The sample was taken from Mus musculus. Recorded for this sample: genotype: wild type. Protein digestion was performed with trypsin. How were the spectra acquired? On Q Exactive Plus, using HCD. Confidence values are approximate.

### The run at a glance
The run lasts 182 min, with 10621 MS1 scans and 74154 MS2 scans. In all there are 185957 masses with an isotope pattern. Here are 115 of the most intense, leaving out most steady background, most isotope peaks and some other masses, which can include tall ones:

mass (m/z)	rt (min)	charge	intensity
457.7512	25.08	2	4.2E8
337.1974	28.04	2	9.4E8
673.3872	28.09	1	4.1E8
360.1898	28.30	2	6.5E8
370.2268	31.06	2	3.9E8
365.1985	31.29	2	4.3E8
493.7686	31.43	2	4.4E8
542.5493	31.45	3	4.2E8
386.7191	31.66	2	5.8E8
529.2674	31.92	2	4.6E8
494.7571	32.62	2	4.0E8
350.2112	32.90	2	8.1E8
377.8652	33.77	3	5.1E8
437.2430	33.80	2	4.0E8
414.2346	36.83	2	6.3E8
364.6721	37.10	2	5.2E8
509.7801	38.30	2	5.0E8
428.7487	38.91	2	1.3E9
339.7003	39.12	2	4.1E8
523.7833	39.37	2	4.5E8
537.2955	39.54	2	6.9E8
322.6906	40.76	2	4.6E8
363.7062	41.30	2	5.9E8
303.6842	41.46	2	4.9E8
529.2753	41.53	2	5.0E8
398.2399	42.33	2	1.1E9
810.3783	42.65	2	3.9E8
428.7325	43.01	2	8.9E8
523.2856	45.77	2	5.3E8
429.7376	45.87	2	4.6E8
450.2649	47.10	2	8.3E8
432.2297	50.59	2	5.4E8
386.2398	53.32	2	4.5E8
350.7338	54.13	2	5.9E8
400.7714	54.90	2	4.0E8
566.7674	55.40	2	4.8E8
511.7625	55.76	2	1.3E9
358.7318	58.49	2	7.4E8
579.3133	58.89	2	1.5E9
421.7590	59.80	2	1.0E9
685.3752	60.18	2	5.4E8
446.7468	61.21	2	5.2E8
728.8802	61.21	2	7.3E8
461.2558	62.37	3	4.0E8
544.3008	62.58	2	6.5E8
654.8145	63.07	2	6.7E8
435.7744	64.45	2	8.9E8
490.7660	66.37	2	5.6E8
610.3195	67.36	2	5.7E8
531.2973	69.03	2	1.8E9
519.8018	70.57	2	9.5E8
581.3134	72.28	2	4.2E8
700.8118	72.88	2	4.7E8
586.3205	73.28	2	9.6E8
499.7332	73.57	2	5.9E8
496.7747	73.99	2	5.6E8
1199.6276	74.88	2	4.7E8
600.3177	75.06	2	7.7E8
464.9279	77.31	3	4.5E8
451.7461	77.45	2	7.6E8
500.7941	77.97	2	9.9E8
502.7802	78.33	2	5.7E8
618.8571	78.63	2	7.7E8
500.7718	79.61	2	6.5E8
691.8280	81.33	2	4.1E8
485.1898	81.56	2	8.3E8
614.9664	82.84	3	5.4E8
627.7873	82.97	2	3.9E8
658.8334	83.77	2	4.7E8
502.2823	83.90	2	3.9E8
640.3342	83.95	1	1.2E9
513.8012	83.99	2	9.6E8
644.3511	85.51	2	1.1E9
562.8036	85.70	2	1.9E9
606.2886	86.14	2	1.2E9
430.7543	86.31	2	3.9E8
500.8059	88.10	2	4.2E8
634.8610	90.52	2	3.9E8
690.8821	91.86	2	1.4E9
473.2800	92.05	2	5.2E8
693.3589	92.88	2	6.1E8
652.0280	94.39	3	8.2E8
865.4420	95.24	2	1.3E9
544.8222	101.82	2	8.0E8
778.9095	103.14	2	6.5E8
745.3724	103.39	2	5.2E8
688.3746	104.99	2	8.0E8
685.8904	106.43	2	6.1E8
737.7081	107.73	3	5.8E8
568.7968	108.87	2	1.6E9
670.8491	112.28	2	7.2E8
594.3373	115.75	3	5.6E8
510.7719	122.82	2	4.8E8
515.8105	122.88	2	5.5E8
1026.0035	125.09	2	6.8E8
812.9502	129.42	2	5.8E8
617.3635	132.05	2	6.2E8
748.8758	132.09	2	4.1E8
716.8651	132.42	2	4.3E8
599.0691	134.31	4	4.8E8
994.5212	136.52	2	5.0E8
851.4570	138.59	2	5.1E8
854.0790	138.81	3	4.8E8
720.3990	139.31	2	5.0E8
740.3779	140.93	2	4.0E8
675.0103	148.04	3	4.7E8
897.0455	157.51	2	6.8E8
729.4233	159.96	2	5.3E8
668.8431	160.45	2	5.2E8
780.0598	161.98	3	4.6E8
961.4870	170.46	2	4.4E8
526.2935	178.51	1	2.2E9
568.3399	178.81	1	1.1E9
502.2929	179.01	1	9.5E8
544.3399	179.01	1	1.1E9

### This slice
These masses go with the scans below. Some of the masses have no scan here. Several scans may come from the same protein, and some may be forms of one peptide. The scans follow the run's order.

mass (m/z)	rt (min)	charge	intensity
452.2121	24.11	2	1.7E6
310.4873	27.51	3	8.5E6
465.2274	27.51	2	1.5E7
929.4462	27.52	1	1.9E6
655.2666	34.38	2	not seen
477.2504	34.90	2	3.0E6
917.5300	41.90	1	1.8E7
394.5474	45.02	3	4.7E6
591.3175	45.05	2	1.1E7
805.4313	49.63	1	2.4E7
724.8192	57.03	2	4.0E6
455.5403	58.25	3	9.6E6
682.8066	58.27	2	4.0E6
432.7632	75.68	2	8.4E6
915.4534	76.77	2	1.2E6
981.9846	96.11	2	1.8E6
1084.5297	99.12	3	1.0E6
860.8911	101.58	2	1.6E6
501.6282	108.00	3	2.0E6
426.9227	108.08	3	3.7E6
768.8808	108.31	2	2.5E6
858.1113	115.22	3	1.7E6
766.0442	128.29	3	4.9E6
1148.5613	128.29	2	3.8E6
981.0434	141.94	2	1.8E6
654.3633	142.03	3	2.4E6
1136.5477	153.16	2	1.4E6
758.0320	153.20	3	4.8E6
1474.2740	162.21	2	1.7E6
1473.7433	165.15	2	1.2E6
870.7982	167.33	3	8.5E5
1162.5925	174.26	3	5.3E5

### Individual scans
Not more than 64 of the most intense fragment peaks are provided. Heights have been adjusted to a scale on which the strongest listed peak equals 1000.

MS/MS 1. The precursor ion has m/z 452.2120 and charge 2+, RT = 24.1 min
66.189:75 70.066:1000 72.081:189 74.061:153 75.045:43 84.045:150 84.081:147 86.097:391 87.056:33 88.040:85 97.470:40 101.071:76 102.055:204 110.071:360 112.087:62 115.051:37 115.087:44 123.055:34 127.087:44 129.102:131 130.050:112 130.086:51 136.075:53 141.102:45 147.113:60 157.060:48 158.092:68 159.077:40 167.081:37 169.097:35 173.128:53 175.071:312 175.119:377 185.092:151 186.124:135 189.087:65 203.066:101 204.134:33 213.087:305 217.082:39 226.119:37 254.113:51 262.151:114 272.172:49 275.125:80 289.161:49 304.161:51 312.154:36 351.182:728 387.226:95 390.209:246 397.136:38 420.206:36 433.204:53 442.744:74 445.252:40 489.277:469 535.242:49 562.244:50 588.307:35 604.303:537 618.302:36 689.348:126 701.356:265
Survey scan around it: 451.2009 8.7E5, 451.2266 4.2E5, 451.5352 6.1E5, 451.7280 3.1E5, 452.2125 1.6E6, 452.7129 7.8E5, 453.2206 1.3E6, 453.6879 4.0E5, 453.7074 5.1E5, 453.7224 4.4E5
Identified fragments: 175.119 [y(1) +R], 289.161 [y(2) +N], 390.209 [y(3) +T], 489.277 [y(4) +V], 604.303 [y(5) +D], 701.356 [y(6) +P], 351.182 [y(6)²⁺], 203.066 [b(2) +DS], 158.092 [y(1)-NH3], 397.136 [b(4)-H2O], 88.040 [a(1)], 175.071 [a(2)], 167.081 [int(SP-H2O)], 185.092 [int(SP)], 213.087 [int(PD)], 312.154 [int(PDV)], 70.066 [imm P], 72.081 [imm V], 74.061 [imm T], 87.056 [imm N], 112.087 [imm R-NH3]
Rank 1: DSPDVTNR
Confidence in the match: 0.99
Protein: Spectrin beta chain, erythrocytic (Sptb, P15508)

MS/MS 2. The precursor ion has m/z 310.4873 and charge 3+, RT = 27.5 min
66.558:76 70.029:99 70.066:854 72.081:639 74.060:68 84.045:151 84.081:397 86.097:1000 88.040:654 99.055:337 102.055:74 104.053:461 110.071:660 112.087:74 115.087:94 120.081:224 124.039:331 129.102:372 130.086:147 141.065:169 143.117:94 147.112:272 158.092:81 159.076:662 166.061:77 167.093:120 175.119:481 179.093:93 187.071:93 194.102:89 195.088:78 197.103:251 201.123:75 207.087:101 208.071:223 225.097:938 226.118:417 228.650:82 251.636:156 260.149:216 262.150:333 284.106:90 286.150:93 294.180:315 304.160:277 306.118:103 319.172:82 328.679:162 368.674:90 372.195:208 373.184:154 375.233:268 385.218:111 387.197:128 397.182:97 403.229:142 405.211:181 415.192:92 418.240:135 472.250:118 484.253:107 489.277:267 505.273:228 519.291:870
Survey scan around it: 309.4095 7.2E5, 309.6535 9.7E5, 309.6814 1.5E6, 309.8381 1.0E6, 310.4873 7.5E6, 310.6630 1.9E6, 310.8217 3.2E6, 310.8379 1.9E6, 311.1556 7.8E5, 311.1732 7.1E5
Identified fragments: 147.112 [y(1) +K], 74.060 [y(1)²⁺], 294.180 [y(2) +F], 519.291 [y(4) +PQ], 260.149 [y(4)²⁺], 328.679 [y(5)²⁺ +H], 372.195 [y(6)²⁺ +S], 187.071 [b(2) +DA], 129.102 [y(1)-H2O], 130.086 [y(1)-NH3], 405.211 [y(3)-NH3], 251.636 [y(4)-NH3²⁺], 88.040 [a(1)], 159.076 [a(2)], 373.184 [int(PQF)], 70.066 [imm P], 84.045 [imm Q-NH3], 84.081 [imm K-NH3], 110.071 [imm H], 120.081 [imm F]
Rank 1: DASHPQFK
Confidence in the match: 0.99
Protein: Isochorismatase domain-containing protein 2A (Isoc2a, P85094)

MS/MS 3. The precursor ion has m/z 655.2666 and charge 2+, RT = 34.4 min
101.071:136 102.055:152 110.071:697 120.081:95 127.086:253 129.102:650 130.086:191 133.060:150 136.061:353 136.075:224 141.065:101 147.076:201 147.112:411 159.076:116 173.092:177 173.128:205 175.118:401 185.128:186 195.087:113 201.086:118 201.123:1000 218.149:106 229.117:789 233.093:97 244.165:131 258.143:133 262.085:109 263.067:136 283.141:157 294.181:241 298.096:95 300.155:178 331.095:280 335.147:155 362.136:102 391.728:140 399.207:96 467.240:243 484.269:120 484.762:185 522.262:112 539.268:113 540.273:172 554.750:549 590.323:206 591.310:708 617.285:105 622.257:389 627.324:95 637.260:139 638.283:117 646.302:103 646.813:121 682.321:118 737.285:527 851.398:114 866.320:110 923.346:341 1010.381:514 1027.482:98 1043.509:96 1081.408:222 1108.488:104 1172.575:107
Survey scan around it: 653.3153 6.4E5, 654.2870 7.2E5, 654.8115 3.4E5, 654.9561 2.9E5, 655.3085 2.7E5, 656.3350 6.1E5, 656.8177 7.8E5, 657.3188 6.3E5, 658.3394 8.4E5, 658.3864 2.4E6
Identified fragments: 175.118 [y(1) +R], 335.147 [y(2) +C[Carbamidomethyl]], 622.257 [y(5) +GTE], 737.285 [y(6) +N[Deamidated]], 866.320 [y(7) +E], 923.346 [y(8) +G], 1010.381 [y(9) +S], 1081.408 [y(10) +A], 229.117 [b(2) +DL], 300.155 [b(3) +A], 201.123 [a(2)], 102.055 [imm E]
Rank 1: DLASGEN[Deamidated]GTEC[Carbamidomethyl]R
Confidence in the match: 0.99
Protein: Chondroitin sulfate proteoglycan 5 (Cspg5, Q71M36)

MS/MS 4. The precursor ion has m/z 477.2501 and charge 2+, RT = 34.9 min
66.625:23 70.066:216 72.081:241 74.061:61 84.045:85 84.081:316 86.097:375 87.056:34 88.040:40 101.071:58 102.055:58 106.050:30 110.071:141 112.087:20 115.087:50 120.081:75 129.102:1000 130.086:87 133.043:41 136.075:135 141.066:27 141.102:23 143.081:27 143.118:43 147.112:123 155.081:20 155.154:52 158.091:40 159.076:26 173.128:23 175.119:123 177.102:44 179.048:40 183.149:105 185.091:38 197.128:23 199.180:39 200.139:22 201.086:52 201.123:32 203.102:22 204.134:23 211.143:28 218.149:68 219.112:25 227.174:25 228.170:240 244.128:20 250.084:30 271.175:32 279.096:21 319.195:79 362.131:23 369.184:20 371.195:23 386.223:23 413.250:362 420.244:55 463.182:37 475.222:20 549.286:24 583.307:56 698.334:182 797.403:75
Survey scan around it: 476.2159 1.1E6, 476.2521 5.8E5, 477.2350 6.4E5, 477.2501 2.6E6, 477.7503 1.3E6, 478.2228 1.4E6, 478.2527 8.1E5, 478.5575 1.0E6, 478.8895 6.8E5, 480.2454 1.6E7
Identified fragments: 147.112 [y(1) +K], 218.149 [y(2) +A], 319.195 [y(3) +T], 420.244 [y(4) +T], 583.307 [y(5) +Y], 698.334 [y(6) +D], 797.403 [y(7) +V], 371.195 [b(3) +[Carbamidomethyl]-VVD], 130.086 [y(1)-NH3], 200.139 [y(2)-H2O], 201.123 [y(2)-NH3], 129.102 [a(1)], 228.170 [a(2)], 185.091 [int(TT-H2O)], 203.102 [int(TT)], 279.096 [int(DY)], 72.081 [imm V], 74.061 [imm T], 84.081 [imm K-NH3], 88.040 [imm D], 136.075 [imm Y]
Rank 1: [Carbamidomethyl]-VVDYTTAK
Confidence in the match: 0.90
Protein: Ras-related protein Rab-1A (Rab1a, P62821)

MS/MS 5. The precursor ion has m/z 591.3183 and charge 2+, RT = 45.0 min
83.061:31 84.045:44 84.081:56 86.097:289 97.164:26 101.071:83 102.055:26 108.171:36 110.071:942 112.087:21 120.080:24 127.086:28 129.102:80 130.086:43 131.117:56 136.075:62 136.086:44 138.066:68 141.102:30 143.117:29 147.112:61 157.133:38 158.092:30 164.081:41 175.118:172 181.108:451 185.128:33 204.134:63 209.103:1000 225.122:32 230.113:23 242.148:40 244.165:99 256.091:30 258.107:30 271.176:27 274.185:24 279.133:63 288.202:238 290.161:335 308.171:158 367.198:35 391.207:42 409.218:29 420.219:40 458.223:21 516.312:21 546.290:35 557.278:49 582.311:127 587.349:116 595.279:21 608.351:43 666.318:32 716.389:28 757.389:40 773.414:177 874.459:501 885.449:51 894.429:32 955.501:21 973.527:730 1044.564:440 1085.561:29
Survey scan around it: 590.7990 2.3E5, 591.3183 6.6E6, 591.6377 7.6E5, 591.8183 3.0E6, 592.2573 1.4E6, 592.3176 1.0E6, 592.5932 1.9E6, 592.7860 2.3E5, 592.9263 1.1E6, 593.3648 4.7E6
Identified fragments: 175.118 [y(1) +R], 288.202 [y(2) +L], 516.312 [y(4) +VE], 587.349 [y(5) +A], 716.389 [y(6) +E], 773.414 [y(7) +G], 874.459 [y(8) +T], 973.527 [y(9) +V], 1044.564 [y(10) +A], 209.103 [b(2) +HA], 308.171 [b(3) +V], 409.218 [b(4) +T], 595.279 [b(6) +GE], 666.318 [b(7) +A], 894.429 [b(9) +VE], 158.092 [y(1)-NH3], 271.176 [y(2)-NH3], 290.161 [b(3)-H2O], 391.207 [b(4)-H2O], 181.108 [a(2)], 582.311 [parent-H2O²⁺], 258.107 [int(GEA)], 84.045 [imm E-H2O], 86.097 [imm L/I], 102.055 [imm E], 110.071 [imm H], 112.087 [imm R-NH3]
Rank 1: HAVTGEAVELR
Confidence in the match: 0.99
Protein: Prostamide/prostaglandin F synthase (Prxl2b, Q9DB60)

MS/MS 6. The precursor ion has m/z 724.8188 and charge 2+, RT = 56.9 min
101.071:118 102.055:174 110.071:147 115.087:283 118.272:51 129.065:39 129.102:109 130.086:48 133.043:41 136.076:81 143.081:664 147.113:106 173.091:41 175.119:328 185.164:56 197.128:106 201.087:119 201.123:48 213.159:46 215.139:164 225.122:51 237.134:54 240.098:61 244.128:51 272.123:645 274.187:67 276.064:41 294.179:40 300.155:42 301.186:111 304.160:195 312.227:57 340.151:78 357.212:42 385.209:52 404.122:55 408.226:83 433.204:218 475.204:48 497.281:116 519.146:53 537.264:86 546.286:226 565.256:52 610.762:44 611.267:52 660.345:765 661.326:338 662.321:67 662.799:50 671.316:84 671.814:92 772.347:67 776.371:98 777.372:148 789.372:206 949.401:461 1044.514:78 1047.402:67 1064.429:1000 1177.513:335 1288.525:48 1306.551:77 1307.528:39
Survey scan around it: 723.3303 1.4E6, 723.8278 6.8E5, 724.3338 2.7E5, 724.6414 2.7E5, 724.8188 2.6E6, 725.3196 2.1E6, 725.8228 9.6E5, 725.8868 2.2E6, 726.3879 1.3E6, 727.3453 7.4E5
Identified fragments: 175.119 [y(1) +R], 304.160 [y(2) +E], 433.204 [y(3) +E], 546.286 [y(4) +I], 789.372 [y(6) +QD], 949.401 [y(7) +C[Carbamidomethyl]], 475.204 [y(7)²⁺], 1064.429 [y(8) +D], 1177.513 [y(9) +I], 1306.551 [y(10) +E], 143.081 [b(2) +AA], 272.123 [b(3) +E], 385.209 [b(4) +I], 772.347 [y(6)-NH3], 1047.402 [y(8)-NH3], 115.087 [a(2)], 244.128 [a(3)], 357.212 [a(4)], 173.091 [int(AE-CO)], 201.087 [int(AE)], 276.064 [int(DC[Carbamidomethyl])], 404.122 [int(DC[Carbamidomethyl]Q)], 519.146 [int(DC[Carbamidomethyl]QD)], 101.071 [imm Q], 102.055 [imm E], 133.043 [imm C(cam)]
Rank 1: AAEIDC[Carbamidomethyl]QDIEER
Confidence in the match: 0.99
Protein: Spectrin beta chain, erythrocytic (Sptb, P15508)

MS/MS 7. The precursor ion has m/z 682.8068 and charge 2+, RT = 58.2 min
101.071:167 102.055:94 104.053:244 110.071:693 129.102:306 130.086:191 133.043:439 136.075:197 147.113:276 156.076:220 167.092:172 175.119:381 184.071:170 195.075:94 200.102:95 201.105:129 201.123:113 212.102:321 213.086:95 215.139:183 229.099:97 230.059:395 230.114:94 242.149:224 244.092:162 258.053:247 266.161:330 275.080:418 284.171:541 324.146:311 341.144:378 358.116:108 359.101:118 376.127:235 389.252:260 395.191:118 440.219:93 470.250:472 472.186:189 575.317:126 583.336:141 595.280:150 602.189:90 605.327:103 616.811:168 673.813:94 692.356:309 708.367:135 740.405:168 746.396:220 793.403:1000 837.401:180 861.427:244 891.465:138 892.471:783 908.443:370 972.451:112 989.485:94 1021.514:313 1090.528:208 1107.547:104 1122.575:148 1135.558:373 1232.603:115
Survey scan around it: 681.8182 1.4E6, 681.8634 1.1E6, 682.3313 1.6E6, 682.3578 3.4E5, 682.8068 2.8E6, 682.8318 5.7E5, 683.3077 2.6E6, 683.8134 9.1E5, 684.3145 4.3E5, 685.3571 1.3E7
Identified fragments: 147.113 [y(1) +K], 284.171 [y(2) +H], 470.250 [y(3) +W], 583.336 [y(4) +I], 746.396 [y(5) +Y], 861.427 [y(6) +D], 989.485 [y(7) +Q], 1090.528 [y(8) +T], 275.080 [b(2) +C[Carbamidomethyl]N], 376.127 [b(3) +T], 129.102 [y(1)-H2O], 130.086 [y(1)-NH3], 266.161 [y(2)-H2O], 972.451 [y(7)-NH3], 258.053 [b(2)-NH3], 358.116 [b(3)-H2O], 359.101 [b(3)-NH3], 602.189 [b(5)-NH3], 133.043 [a(1)], 101.071 [imm Q], 110.071 [imm H], 136.075 [imm Y]
Rank 1: C[Carbamidomethyl]NTQDYIWHK
Confidence in the match: 0.99
Protein: Chondroitin sulfate proteoglycan 5 (Cspg5, Q71M36)
Likely co-fragmented peptide: EEAQAEIEQYR (2+), giving 175.119 [y(1)], 595.280 [y(4)], 708.367 [y(5)], 908.443 [y(7)], 1107.547 [y(9)]

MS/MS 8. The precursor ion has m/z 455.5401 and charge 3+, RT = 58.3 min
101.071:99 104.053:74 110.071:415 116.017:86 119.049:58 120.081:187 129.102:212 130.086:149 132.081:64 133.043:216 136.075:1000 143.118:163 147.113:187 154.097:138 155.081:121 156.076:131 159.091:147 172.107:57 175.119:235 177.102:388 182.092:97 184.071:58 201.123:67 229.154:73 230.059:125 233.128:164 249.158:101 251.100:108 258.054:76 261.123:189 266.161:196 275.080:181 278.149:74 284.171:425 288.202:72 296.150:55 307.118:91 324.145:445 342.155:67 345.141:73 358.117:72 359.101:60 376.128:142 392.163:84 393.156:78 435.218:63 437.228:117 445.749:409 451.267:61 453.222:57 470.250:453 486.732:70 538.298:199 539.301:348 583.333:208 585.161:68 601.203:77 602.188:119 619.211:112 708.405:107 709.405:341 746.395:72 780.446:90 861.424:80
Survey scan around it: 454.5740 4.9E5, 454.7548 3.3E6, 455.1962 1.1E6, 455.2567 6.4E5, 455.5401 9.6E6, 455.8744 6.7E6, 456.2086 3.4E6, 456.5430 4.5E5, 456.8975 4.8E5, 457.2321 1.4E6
Same neutral mass as scan 7, at another charge and at about the same time. Recurring here: scan 7's b(2), b(3), y(1), y(2), y(3), y(4), y(5) and y(6).
Identified fragments: 147.113 [y(1) +K], 284.171 [y(2) +H], 470.250 [y(3) +W], 583.333 [y(4) +I], 746.395 [y(5) +Y], 861.424 [y(6) +D], 275.080 [b(2) +C[Carbamidomethyl]N], 376.128 [b(3) +T], 619.211 [b(5) +QD], 129.102 [y(1)-H2O], 130.086 [y(1)-NH3], 266.161 [y(2)-H2O], 453.222 [y(3)-NH3], 486.732 [y(7)-NH3²⁺], 258.054 [b(2)-NH3], 358.117 [b(3)-H2O], 359.101 [b(3)-NH3], 601.203 [b(5)-H2O], 602.188 [b(5)-NH3], 133.043 [a(1)], 296.150 [int(WH-CO)], 324.145 [int(WH)], 345.141 [int(TQD)], 437.228 [int(IWH)], 101.071 [imm Q], 110.071 [imm H], 136.075 [imm Y], 159.091 [imm W]
Rank 1: C[Carbamidomethyl]NTQDYIWHK
Confidence in the match: 0.99
Protein: Chondroitin sulfate proteoglycan 5 (Cspg5, Q71M36)

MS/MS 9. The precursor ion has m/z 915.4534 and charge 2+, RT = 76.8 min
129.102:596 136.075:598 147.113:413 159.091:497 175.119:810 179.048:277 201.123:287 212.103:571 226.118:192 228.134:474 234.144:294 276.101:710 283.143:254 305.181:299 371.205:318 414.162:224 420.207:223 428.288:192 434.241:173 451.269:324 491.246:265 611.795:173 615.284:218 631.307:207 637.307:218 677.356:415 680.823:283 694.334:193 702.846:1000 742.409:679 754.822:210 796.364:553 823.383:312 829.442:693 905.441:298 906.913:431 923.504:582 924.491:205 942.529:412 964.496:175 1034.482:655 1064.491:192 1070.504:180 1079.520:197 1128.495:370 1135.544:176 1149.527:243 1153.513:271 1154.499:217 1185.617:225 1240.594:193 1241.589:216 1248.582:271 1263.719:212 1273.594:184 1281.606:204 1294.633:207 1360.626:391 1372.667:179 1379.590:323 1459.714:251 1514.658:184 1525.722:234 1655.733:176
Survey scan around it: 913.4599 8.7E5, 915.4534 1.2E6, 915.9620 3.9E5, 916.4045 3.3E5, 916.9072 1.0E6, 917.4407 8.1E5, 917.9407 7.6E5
Identified fragments: 147.113 [y(1) +K], 234.144 [y(2) +S], 305.181 [y(3) +A], 420.207 [y(4) +D], 491.246 [y(5) +A], 677.356 [y(7) +SV], 964.496 [y(10) +STV], 1079.520 [y(11) +D], 1273.594 [y(12) +H[Carbamidomethyl]], 637.307 [y(12)²⁺], 1360.626 [y(13) +S], 680.823 [y(13)²⁺], 1459.714 [y(14) +V], 823.383 [y(15)²⁺ +W], 371.205 [b(3) +LAW], 1240.594 [b(11)], 1525.722 [b(14) +VAD], 129.102 [y(1)-H2O], 1135.544 [b(10)-H2O], 611.795 [b(11)-H2O²⁺], 159.091 [imm W], 1241.589 [b(11) iso1]
Rank 1: LAWVSH[Carbamidomethyl]DSTVSVADASK
Confidence in the match: 0.75
Protein: Actin-related protein 2/3 complex subunit 1A (Arpc1a, Q9R0Q6), if the peptide is right

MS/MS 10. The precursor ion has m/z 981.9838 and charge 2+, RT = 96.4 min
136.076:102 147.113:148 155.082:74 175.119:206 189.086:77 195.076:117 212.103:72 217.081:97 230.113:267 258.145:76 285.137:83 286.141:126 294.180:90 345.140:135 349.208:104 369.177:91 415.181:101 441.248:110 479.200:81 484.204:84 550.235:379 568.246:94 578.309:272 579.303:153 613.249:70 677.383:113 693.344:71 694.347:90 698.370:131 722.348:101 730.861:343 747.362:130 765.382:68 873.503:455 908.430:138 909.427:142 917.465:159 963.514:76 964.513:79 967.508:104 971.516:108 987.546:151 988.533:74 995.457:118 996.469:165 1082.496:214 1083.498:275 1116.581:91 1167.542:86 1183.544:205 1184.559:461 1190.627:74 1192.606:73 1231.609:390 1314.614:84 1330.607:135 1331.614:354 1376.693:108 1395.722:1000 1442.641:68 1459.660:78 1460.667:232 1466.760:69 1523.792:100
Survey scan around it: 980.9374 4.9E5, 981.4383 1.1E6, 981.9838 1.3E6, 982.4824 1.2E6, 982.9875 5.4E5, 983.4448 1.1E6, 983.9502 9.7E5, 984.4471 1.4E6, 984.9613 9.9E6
Identified fragments: 175.119 [y(1) +R], 747.362 [y(7)], 917.465 [y(9) +GL], 1395.722 [y(15)], 698.370 [y(15)²⁺], 1466.760 [y(16) +A], 1523.792 [y(17) +G], 568.246 [b(9)], 479.200 [b(8)-H2O], 550.235 [b(9)-H2O], 212.103 [int(GGP)], 258.145 [int(LGS)]
Rank 1: GGGGPGGGAPGGPGLGLGSLGEER
Confidence in the match: 0.90
Protein: Neuroligin-2 (Nlgn2, Q69ZK9)

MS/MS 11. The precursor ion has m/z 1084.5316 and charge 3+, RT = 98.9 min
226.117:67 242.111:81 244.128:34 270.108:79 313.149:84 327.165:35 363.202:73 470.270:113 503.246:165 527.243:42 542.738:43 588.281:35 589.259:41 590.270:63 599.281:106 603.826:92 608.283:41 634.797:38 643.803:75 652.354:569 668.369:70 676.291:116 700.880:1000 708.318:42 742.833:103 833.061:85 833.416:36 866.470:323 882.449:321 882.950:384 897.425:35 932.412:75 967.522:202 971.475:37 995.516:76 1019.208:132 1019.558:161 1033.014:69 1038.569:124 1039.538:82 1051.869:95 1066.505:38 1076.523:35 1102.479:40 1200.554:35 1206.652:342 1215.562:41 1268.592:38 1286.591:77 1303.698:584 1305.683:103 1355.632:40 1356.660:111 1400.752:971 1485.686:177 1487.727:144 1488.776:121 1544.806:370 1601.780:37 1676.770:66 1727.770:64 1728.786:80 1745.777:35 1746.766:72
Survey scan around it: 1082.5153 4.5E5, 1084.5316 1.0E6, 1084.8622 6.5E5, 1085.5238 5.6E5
Identified fragments: none made
Rank 1: unidentified

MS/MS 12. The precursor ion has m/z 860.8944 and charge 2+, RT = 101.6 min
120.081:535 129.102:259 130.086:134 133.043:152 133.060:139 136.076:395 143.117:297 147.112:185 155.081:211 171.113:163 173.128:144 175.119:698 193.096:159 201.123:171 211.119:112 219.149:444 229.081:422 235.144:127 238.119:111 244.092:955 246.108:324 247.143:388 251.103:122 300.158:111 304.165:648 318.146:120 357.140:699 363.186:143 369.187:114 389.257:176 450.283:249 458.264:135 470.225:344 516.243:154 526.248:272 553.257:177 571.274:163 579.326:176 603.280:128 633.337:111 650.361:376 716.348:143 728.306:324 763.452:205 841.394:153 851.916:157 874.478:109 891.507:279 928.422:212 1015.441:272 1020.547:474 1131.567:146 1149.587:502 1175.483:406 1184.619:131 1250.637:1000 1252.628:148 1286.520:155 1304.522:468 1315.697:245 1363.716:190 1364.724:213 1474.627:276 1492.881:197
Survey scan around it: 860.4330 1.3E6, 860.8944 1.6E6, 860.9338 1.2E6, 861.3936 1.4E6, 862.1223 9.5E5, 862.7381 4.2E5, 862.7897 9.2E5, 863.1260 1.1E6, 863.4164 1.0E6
Identified fragments: 147.112 [y(1) +K], 363.186 [y(3) +SE], 526.248 [y(4) +Y], 728.306 [y(6) +SD], 841.394 [y(7) +I], 928.422 [y(8) +S], 1015.441 [y(9) +S], 1175.483 [y(10) +C[Carbamidomethyl]], 1304.522 [y(11) +E], 1474.627 [y(13) +GI], 247.143 [b(2) +VF], 304.165 [b(3) +G], 129.102 [y(1)-H2O], 130.086 [y(1)-NH3], 1286.520 [y(11)-H2O], 219.149 [a(2)], 120.081 [imm F], 133.043 [imm C(cam)], 136.076 [imm Y]
Rank 1: VFGIEC[Carbamidomethyl]SSISDYSEK
Confidence in the match: 0.99
Protein: Protein arginine N-methyltransferase 8 (Prmt8, Q6PAK3)

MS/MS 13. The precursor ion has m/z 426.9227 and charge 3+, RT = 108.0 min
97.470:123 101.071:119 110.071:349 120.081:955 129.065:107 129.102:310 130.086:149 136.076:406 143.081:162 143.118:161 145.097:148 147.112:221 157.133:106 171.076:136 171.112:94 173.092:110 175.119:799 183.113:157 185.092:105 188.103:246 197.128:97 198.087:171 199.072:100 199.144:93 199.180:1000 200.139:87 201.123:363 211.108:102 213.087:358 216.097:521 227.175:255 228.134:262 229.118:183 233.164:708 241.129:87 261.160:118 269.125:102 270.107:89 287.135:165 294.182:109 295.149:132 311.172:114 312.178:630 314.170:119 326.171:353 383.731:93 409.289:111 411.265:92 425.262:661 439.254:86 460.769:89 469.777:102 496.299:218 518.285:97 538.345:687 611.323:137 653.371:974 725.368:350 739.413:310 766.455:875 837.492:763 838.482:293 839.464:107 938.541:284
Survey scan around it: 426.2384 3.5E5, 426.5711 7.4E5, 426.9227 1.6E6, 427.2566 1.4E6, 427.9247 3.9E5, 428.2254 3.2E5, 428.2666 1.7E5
Identified fragments: 175.119 [y(1) +R], 312.178 [y(2) +H], 425.262 [y(3) +L], 538.345 [y(4) +L], 653.371 [y(5) +D], 766.455 [y(6) +L], 383.731 [y(6)²⁺], 837.492 [y(7) +A], 938.541 [y(8) +T], 469.777 [y(8)²⁺], 227.175 [b(2) +IL], 295.149 [y(2)-NH3], 261.160 [y(4)-NH3²⁺], 460.769 [y(8)-H2O²⁺], 518.285 [y(9)-NH3²⁺], 199.180 [a(2)], 145.097 [int(TA-CO)], 173.092 [int(TA)], 188.103 [int(NT-CO)], 198.087 [int(NT-H2O)], 200.139 [int(LN-CO)], 201.123 [int(LD-CO)], 216.097 [int(NT)], 228.134 [int(LN)], 229.118 [int(LD)], 269.125 [int(NTA-H2O)], 287.135 [int(NTA)], 110.071 [imm H]
Rank 1: ILNTALDLLHR
Confidence in the match: 0.99
Protein: Isochorismatase domain-containing protein 2A (Isoc2a, P85094)

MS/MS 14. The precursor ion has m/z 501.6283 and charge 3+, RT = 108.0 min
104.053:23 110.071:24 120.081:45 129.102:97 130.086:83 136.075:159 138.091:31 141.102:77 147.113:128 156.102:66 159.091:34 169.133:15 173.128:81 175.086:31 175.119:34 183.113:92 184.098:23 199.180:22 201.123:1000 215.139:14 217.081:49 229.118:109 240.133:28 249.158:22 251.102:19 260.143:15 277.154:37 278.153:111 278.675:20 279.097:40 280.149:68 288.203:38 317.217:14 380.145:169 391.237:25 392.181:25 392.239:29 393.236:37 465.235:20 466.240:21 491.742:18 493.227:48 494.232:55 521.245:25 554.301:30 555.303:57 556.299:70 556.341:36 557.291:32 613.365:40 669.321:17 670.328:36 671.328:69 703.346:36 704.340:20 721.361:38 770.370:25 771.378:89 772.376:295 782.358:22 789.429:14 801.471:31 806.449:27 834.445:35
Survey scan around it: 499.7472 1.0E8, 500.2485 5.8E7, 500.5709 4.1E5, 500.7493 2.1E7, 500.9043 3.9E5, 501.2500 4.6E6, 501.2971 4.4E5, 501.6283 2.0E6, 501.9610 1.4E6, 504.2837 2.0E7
Identified fragments: 147.113 [y(1) +K], 317.217 [y(3) +LG], 556.341 [y(6) +PAA], 278.675 [y(6)²⁺], 521.245 [b(4)], 721.361 [b(6) +LS], 834.445 [b(7) +I], 129.102 [y(1)-H2O], 130.086 [y(1)-NH3], 703.346 [b(6)-H2O], 704.340 [b(6)-NH3], 806.449 [a(7)], 136.075 [imm Y]
Rank 1: RYNSLSILPAALGK
Confidence in the match: 0.75
Protein: Prostamide/prostaglandin F synthase (Prxl2b, Q9DB60), if the peptide is right

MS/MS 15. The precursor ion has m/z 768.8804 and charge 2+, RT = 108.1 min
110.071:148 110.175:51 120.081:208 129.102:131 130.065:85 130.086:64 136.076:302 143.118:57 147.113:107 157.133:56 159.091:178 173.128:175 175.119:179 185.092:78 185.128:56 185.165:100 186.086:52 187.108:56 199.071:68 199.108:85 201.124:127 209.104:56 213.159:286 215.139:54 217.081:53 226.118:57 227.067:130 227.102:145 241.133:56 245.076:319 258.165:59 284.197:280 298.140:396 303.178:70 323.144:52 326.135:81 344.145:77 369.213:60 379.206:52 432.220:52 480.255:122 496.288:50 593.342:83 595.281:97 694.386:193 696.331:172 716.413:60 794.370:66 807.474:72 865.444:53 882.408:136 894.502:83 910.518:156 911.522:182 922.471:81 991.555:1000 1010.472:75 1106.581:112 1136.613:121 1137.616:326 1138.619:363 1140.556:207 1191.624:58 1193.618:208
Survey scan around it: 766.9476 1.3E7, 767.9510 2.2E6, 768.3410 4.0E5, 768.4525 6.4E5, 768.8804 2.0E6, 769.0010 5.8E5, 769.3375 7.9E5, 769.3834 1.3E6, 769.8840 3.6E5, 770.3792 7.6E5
Identified fragments: 175.119 [y(1) +R], 379.206 [y(3) +FG], 480.255 [y(4) +T], 593.342 [y(5) +I], 694.386 [y(6) +T], 807.474 [y(7) +L], 894.502 [y(8) +S], 991.555 [y(9) +P], 1106.581 [y(10) +D], 1193.618 [y(11) +S], 245.076 [b(2) +EN[Deamidated]], 344.145 [b(3) +V], 227.067 [b(2)-H2O], 326.135 [b(3)-H2O], 217.081 [a(2)], 120.081 [imm F]
Rank 1: EN[Deamidated]VSDPSLTITFGR
Confidence in the match: 0.98
Protein: Lysosome-associated membrane glycoprotein 1 (Lamp1, P11438)

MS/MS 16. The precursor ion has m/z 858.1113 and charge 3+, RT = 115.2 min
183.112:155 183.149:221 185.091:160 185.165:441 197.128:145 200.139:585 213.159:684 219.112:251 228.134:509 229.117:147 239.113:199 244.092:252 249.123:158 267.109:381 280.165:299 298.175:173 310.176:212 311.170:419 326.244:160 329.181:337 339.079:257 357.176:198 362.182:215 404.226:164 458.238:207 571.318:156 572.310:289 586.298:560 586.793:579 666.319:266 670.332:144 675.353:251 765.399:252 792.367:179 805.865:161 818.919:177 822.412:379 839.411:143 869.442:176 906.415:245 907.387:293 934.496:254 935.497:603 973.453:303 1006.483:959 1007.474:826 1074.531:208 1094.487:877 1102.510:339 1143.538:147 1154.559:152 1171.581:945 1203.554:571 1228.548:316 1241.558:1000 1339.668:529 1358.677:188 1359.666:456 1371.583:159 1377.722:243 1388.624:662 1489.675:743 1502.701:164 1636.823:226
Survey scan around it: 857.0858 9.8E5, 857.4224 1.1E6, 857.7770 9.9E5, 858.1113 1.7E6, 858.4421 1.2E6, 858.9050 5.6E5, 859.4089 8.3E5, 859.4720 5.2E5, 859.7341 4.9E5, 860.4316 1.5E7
Identified fragments: 1006.483 [y(9)], 1143.538 [y(10) +H], 1339.668 [y(12) +PV], 670.332 [y(12)²⁺], 1636.823 [y(15) +PSI], 818.919 [y(15)²⁺], 267.109 [b(2) +HE], 666.319 [b(6)], 765.399 [b(7) +V], 822.412 [b(8) +G], 935.497 [b(9) +L], 329.181 [y(3)-NH3], 362.182 [b(3)-H2O], 239.113 [a(2)], 228.134 [int(AVG)], 280.165 [int(LPS-H2O)], 298.175 [int(LPS)]
Rank 1: HELTNAVGLPSIPVHPIGYDDAQK as its M+1 isotope
Confidence in the match: 0.90
Protein: Glutamate carboxypeptidase 2 (Folh1, O35409)

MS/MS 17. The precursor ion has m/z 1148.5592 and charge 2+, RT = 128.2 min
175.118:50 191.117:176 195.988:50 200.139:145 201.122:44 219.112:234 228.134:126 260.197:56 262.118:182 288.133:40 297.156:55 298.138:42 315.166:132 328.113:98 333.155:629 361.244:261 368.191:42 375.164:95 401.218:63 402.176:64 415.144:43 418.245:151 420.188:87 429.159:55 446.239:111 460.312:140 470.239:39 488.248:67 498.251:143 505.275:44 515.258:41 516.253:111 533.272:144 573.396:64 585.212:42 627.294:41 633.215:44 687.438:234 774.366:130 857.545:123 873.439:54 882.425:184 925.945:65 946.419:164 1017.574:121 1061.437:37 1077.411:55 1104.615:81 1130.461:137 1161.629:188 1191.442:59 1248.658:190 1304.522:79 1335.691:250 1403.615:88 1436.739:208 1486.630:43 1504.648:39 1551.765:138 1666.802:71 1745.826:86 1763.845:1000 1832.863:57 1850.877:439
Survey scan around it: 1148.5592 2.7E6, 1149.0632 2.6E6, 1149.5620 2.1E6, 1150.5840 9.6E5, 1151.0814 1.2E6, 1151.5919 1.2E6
Identified fragments: 260.197 [y(2) +LK], 361.244 [y(3) +T], 460.312 [y(4) +V], 573.396 [y(5) +L], 687.438 [y(6) +N], 857.545 [y(8) +GI], 1017.574 [y(9) +C[Carbamidomethyl]], 1104.615 [y(10) +S], 1161.629 [y(11) +G], 1248.658 [y(12) +S], 1335.691 [y(13) +S], 1436.739 [y(14) +T], 1551.765 [y(15) +D], 1666.802 [y(16) +N[Deamidated]], 1763.845 [y(17) +P], 882.425 [y(17)²⁺], 1850.877 [y(18) +S], 925.945 [y(18)²⁺], 219.112 [b(2) +AF], 333.155 [b(3) +N], 446.239 [b(4) +I], 533.272 [b(5) +S], 1745.826 [y(17)-H2O], 1832.863 [y(18)-H2O], 515.258 [b(5)-H2O], 191.117 [a(2)], 418.245 [a(4)], 505.275 [a(5)], 200.139 [int(NI-CO)], 201.122 [int(IS)], 228.134 [int(NI)], 262.118 [int(FN)], 297.156 [int(NIS-H2O)], 315.166 [int(NIS)], 328.113 [int(PN[Deamidated]D)], 415.144 [int(SPN[Deamidated]D)], 429.159 [int(PN[Deamidated]DT)]
Rank 1: AFNISPN[Deamidated]DTSSGSC[Carbamidomethyl]GINLVTLK
Confidence in the match: 0.99
Protein: Lysosome-associated membrane glycoprotein 1 (Lamp1, P11438)

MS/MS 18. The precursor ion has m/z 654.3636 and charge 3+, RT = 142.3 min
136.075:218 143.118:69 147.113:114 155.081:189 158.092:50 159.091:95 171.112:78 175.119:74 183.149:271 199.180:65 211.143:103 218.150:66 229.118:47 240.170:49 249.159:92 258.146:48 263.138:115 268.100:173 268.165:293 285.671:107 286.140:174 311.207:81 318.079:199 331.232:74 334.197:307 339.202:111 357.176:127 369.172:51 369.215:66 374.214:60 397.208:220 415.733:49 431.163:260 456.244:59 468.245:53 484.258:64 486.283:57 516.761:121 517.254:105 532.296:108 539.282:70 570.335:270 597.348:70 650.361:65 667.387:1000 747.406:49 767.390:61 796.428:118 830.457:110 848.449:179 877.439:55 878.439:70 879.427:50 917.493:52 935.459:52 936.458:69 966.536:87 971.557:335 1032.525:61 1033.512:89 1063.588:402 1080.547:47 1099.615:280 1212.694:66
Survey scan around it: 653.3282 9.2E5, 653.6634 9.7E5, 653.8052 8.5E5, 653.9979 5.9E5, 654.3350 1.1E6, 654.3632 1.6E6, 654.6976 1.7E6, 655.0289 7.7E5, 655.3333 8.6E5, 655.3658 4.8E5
Identified fragments: 175.119 [y(1) +R], 374.214 [y(3) +AQ], 570.335 [y(5) +PV], 285.671 [y(5)²⁺], 667.387 [y(6) +P], 334.197 [y(6)²⁺], 796.428 [y(7) +E], 966.536 [y(9) +GL], 1063.588 [y(10) +P], 532.296 [y(10)²⁺], 286.140 [b(3) +ADV], 357.176 [b(4) +A], 456.244 [b(5) +V], 158.092 [y(1)-NH3], 650.361 [y(6)-NH3], 767.390 [b(8)-H2O], 258.146 [a(3)], 268.165 [int(IPG)], 397.208 [int(PGLE)]
Rank 1: ADVAVESLIPGLEPPVAQR
Confidence in the match: 0.99
Protein: AP2-associated protein kinase 1 (Aak1, Q3UHJ0)

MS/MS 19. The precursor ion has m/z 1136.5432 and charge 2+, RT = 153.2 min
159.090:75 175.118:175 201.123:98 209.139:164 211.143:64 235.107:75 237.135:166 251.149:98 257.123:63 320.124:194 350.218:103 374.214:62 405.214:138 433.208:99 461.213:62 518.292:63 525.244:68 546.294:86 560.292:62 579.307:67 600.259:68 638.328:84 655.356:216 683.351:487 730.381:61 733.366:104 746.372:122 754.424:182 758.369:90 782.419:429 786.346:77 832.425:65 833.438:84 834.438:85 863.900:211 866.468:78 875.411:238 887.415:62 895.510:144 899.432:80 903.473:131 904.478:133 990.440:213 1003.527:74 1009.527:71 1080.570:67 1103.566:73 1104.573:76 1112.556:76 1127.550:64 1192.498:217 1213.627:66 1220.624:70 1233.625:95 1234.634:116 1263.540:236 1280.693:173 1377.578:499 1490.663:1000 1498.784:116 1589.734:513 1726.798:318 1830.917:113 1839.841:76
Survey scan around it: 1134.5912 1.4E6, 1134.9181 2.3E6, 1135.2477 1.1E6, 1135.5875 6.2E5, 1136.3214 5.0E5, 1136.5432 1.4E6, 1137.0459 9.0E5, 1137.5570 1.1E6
Identified fragments: 175.118 [y(1) +R], 374.214 [y(3) +QA], 560.292 [y(4) +W], 746.372 [y(5) +W], 875.411 [y(6) +E], 990.440 [y(7) +D], 1192.498 [y(9) +SD], 1263.540 [y(10) +A], 1377.578 [y(11) +N], 1490.663 [y(12) +I], 1589.734 [y(13) +V], 1726.798 [y(14) +H], 863.900 [y(14)²⁺], 320.124 [b(3) +FGD], 433.208 [b(4) +I], 546.294 [b(5) +L], 683.351 [b(6) +H], 782.419 [b(7) +V], 895.510 [b(8) +I], 1080.570 [b(10) +NA], 405.214 [a(4)], 518.292 [a(5)], 655.356 [a(6)], 754.424 [a(7)], 209.139 [int(HV-CO)], 237.135 [int(HV)], 251.149 [int(LH)], 350.218 [int(LHV)], 159.090 [imm W]
Rank 1: FGDILHVINASDDEWWQAR
Confidence in the match: 0.99
Protein: Disks large homolog 1 (Dlg1, Q811D0)

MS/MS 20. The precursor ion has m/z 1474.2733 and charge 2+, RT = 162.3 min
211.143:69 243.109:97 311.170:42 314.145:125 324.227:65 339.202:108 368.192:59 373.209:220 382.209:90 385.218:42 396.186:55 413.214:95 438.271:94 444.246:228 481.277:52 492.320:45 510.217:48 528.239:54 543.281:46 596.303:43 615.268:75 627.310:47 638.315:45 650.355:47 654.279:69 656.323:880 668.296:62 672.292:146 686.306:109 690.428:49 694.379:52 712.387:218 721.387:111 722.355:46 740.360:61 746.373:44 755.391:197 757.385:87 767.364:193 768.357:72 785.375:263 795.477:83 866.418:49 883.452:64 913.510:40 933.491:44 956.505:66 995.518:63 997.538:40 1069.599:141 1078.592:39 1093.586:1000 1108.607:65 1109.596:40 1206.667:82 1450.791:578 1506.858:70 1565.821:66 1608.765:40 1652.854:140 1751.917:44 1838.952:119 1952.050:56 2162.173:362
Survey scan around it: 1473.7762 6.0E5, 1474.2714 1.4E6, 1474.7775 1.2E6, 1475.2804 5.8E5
Identified fragments: 373.209 [y(3) +PEK], 444.246 [y(4) +A], 656.323 [y(6) +PD], 755.391 [y(7) +V], 883.452 [y(8) +Q], 1093.586 [y(10) +PL], 1206.667 [y(11) +I], 1450.791 [y(13) +PF], 1565.821 [y(14) +D], 1652.854 [y(15) +S], 1751.917 [y(16) +V], 1838.952 [y(17) +S], 1952.050 [y(18) +L], 2162.173 [y(20) +PL], 243.109 [b(3) +GGQ], 314.145 [b(4) +A], 413.214 [b(5) +V], 528.239 [b(6) +D], 615.268 [b(7) +S], 672.292 [b(8) +G], 785.375 [b(9) +I], 995.518 [b(11) +PL], 1108.607 [b(12) +L], 638.315 [y(6)-H2O], 866.418 [y(8)-NH3], 396.186 [b(5)-NH3], 654.279 [b(8)-H2O], 767.364 [b(9)-H2O], 768.357 [b(9)-NH3], 385.218 [a(5)], 757.385 [a(9)], 211.143 [int(IP)], 324.227 [int(IPL)], 339.202 [int(PLQ)], 438.271 [int(PLQV)], 510.217 [int(PDAPE)]
Rank 1: GGQAVDSGIPLLSVSDPFIPLQVPDAPEK as its M+1 isotope
Confidence in the match: 0.99
Protein: AP2-associated protein kinase 1 (Aak1, Q3UHJ0)

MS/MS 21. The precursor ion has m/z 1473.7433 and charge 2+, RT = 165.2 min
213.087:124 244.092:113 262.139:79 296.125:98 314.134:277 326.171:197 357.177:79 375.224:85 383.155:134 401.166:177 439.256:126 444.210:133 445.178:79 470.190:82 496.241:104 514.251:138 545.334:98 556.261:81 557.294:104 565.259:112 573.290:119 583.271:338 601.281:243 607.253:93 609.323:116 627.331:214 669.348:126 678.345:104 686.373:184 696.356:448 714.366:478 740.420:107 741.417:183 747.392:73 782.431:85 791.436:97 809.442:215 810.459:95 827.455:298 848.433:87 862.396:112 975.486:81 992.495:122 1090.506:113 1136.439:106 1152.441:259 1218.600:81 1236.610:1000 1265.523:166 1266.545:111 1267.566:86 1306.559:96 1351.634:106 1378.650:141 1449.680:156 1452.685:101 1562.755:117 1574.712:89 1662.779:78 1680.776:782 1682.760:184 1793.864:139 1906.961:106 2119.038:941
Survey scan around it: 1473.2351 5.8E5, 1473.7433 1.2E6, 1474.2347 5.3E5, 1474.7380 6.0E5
Identified fragments: 262.139 [y(2) +DK], 375.224 [y(3) +I], 545.334 [y(5) +AV], 747.392 [y(7) +SD], 848.433 [y(8) +T], 992.495 [y(10) +GS], 1236.610 [y(12) +PF], 1351.634 [y(13) +D], 1452.685 [y(14) +T], 1680.776 [y(16) +PM], 1793.864 [y(17) +L], 1906.961 [y(18) +L], 2119.038 [y(20) +PD], 401.166 [b(4)], 601.281 [b(6) +SL], 714.366 [b(7) +L], 827.455 [b(8) +L], 1218.600 [y(12)-H2O], 1662.779 [y(16)-H2O], 383.155 [b(4)-H2O], 470.190 [b(5)-H2O], 583.271 [b(6)-H2O], 696.356 [b(7)-H2O], 809.442 [b(8)-H2O], 573.290 [a(6)], 686.373 [a(7)], 213.087 [int(PD)], 296.125 [int(PDT-H2O)], 314.134 [int(PDT)], 326.171 [int(LPD)], 439.256 [int(LLPD)], 445.178 [int(PMTD)], 514.251 [int(PDTSL)], 627.331 [int(PDTSLL)]
Rank 1: SPDTSLLLPDLLPMTDPFGSTSDAVIDK as its M+1 isotope
Confidence in the match: 0.98
Protein: AP2-associated protein kinase 1 (Aak1, Q3UHJ0)

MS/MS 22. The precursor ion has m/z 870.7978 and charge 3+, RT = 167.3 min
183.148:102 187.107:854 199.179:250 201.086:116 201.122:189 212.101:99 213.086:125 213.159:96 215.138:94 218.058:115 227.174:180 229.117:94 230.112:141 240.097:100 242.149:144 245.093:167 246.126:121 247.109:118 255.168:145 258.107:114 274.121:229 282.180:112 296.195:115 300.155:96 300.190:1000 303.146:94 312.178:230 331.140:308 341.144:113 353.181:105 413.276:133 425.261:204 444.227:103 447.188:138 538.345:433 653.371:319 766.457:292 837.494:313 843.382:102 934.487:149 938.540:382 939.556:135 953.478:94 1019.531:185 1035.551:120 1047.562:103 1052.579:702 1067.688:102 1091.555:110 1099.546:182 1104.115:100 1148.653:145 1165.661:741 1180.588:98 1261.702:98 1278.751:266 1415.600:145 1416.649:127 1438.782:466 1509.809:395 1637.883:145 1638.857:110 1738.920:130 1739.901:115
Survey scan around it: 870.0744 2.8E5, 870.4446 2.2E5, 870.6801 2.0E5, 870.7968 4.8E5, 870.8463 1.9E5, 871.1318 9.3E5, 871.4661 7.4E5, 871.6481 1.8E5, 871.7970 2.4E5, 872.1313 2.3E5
Relative to scan 13, this peptide measures about 1331.63 Da heavier. The peaks in common include scan 13's y(2), y(3), y(4), y(5), y(6), y(7) and y(8).
Identified fragments: 312.178 [y(2) +HR], 425.261 [y(3) +L], 538.345 [y(4) +L], 653.371 [y(5) +D], 766.457 [y(6) +L], 837.494 [y(7) +A], 938.540 [y(8) +T], 1052.579 [y(9) +N], 1165.661 [y(10) +L], 1278.751 [y(11) +I], 1438.782 [y(12) +C[Carbamidomethyl]], 1509.809 [y(13) +A], 1637.883 [y(14) +Q], 1738.920 [y(15) +T], 934.487 [y(16)²⁺ +E], 1019.531 [y(18)²⁺ +GI], 1099.546 [y(19)²⁺ +C[Carbamidomethyl]], 187.107 [b(2) +SV], 300.190 [b(3) +L], 413.276 [b(4) +L], 1035.551 [y(9)-NH3], 1148.653 [y(10)-NH3], 1261.702 [y(11)-NH3], 282.180 [b(3)-H2O], 199.179 [int(LL-CO)], 201.122 [int(LD-CO)], 212.101 [int(TQ-H2O)], 213.159 [int(VL)], 218.058 [int(C[Carbamidomethyl]G)], 227.174 [int(LL)], 229.117 [int(LD)], 230.112 [int(TQ)], 246.126 [int(LC[Carbamidomethyl]-CO)], 274.121 [int(LC[Carbamidomethyl])], 300.155 [int(GIE)], 331.140 [int(LC[Carbamidomethyl]G)], 444.227 [int(LLC[Carbamidomethyl]G)]
Rank 1: SVLLC[Carbamidomethyl]GIETQAC[Carbamidomethyl]ILNTALDLLHR
Confidence in the match: 0.99
Protein: Isochorismatase domain-containing protein 2A (Isoc2a, P85094)

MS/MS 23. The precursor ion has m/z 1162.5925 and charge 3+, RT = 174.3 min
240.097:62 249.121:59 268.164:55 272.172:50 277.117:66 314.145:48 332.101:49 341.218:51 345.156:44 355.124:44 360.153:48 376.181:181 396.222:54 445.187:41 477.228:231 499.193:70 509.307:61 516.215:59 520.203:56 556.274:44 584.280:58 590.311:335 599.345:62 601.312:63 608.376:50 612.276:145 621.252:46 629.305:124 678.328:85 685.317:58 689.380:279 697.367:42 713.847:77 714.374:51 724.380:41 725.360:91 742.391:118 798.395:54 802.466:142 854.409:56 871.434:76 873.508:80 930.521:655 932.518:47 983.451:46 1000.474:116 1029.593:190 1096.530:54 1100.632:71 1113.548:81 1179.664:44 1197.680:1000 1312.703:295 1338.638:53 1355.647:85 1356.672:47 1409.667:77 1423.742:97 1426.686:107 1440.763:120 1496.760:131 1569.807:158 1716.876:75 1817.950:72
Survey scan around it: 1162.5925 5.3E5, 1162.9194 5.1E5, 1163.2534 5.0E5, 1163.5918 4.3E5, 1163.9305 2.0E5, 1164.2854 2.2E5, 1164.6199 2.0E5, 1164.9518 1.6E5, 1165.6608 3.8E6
Identified fragments: 376.181 [y(4)], 477.228 [y(5) +T], 590.311 [y(6) +L], 689.380 [y(7) +V], 802.466 [y(8) +I], 873.508 [y(9) +A], 930.521 [y(10) +G], 1029.593 [y(11) +V], 1100.632 [y(12) +A], 1197.680 [y(13) +P], 599.345 [y(13)²⁺], 1312.703 [y(14) +D], 1440.763 [y(15) +Q], 1569.807 [y(16) +E], 1716.876 [y(17) +F], 1817.950 [y(18) +T], 345.156 [b(3) +ALC[Carbamidomethyl]], 516.215 [b(5) +NG], 629.305 [b(6) +L], 742.391 [b(7) +I], 871.434 [b(8) +E], 1000.474 [b(9) +E], 1113.548 [b(10) +L], 1355.647 [b(12) +NQ], 1426.686 [b(13) +A], 1179.664 [y(13)-H2O], 1423.742 [y(15)-NH3], 499.193 [b(5)-NH3], 612.276 [b(6)-NH3], 724.380 [b(7)-H2O], 725.360 [b(7)-NH3], 854.409 [b(8)-NH3], 983.451 [b(9)-NH3], 1096.530 [b(10)-NH3], 1338.638 [b(12)-NH3], 1409.667 [b(13)-NH3], 601.312 [a(6)], 249.121 [int(TF)], 268.164 [int(PAV)], 277.117 [int(FE)], 314.145 [int(NQA)], 332.101 [int(C[Carbamidomethyl]NG)], 341.218 [int(VGAI)], 396.222 [int(PAVGA)], 445.187 [int(LC[Carbamidomethyl]NG)], 509.307 [int(PAVGAI)], 520.203 [int(FEQD)]
Rank 1: ALC[Carbamidomethyl]NGLIEELNQALETFEQDPAVGAIVLTGGDK
Confidence in the match: 0.99
Protein: Enoyl-CoA hydratase, mitochondrial (Echs1, Q8BH95)

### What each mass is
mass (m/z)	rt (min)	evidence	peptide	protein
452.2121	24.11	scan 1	DSPDVTNR	Sptb
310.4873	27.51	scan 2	DASHPQFK	Isoc2a
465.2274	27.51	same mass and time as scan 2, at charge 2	DASHPQFK	Isoc2a
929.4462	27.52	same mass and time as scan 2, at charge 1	DASHPQFK	Isoc2a
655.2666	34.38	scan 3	DLASGEN[Deamidated]GTEC[Carbamidomethyl]R	Cspg5
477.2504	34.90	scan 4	[Carbamidomethyl]-VVDYTTAK	Rab1a
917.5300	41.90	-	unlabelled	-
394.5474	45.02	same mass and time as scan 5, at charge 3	HAVTGEAVELR	Prxl2b
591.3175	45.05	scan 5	HAVTGEAVELR	Prxl2b
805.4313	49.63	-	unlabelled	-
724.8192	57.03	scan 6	AAEIDC[Carbamidomethyl]QDIEER	Sptb
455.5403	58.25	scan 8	C[Carbamidomethyl]NTQDYIWHK	Cspg5
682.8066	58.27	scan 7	C[Carbamidomethyl]NTQDYIWHK	Cspg5
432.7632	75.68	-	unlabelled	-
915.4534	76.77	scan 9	LAWVSH[Carbamidomethyl]DSTVSVADASK (uncertain)	Arpc1a, if the peptide is right
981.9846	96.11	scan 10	GGGGPGGGAPGGPGLGLGSLGEER	Nlgn2
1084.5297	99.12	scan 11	unlabelled	-
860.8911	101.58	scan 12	VFGIEC[Carbamidomethyl]SSISDYSEK	Prmt8
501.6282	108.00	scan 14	RYNSLSILPAALGK (uncertain)	Prxl2b, if the peptide is right
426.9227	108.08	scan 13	ILNTALDLLHR	Isoc2a
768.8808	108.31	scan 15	EN[Deamidated]VSDPSLTITFGR	Lamp1
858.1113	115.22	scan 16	HELTNAVGLPSIPVHPIGYDDAQK as its M+1 isotope	Folh1
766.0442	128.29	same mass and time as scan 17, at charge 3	AFNISPN[Deamidated]DTSSGSC[Carbamidomethyl]GINLVTLK	Lamp1
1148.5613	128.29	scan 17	AFNISPN[Deamidated]DTSSGSC[Carbamidomethyl]GINLVTLK	Lamp1
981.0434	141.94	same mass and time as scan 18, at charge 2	ADVAVESLIPGLEPPVAQR	Aak1
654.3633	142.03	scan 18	ADVAVESLIPGLEPPVAQR	Aak1
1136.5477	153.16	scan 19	FGDILHVINASDDEWWQAR	Dlg1
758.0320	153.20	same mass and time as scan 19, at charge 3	FGDILHVINASDDEWWQAR	Dlg1
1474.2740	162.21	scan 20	GGQAVDSGIPLLSVSDPFIPLQVPDAPEK as its M+1 isotope	Aak1
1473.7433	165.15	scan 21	SPDTSLLLPDLLPMTDPFGSTSDAVIDK as its M+1 isotope	Aak1
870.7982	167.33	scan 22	SVLLC[Carbamidomethyl]GIETQAC[Carbamidomethyl]ILNTALDLLHR	Isoc2a
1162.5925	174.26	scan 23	ALC[Carbamidomethyl]NGLIEELNQALETFEQDPAVGAIVLTGGDK	Echs1

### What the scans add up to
- Scans 1 and 6: 2 peptides of Spectrin beta chain, erythrocytic (Sptb, P15508). These scans cover residues 807-814 and 1539-1550 of its 2128 residues.
- Scans 2, 13 and 22: 3 peptides of Isochorismatase domain-containing protein 2A (Isoc2a, P85094). These scans cover residues 103-125 and 171-178 of its 206 residues.
- Scans 3, 7 and 8: 2 peptides of Chondroitin sulfate proteoglycan 5 (Cspg5, Q71M36). These scans cover residues 349-360 and 399-408 of its 566 residues.
- Scans 15 and 17: 2 peptides of Lysosome-associated membrane glycoprotein 1 (Lamp1, P11438). These scans cover residues 77-90 and 246-267 of its 406 residues.
- Scans 18, 20 and 21: 3 peptides of AP2-associated protein kinase 1 (Aak1, Q3UHJ0). These scans cover residues 760-788 and 795-841 of its 959 residues.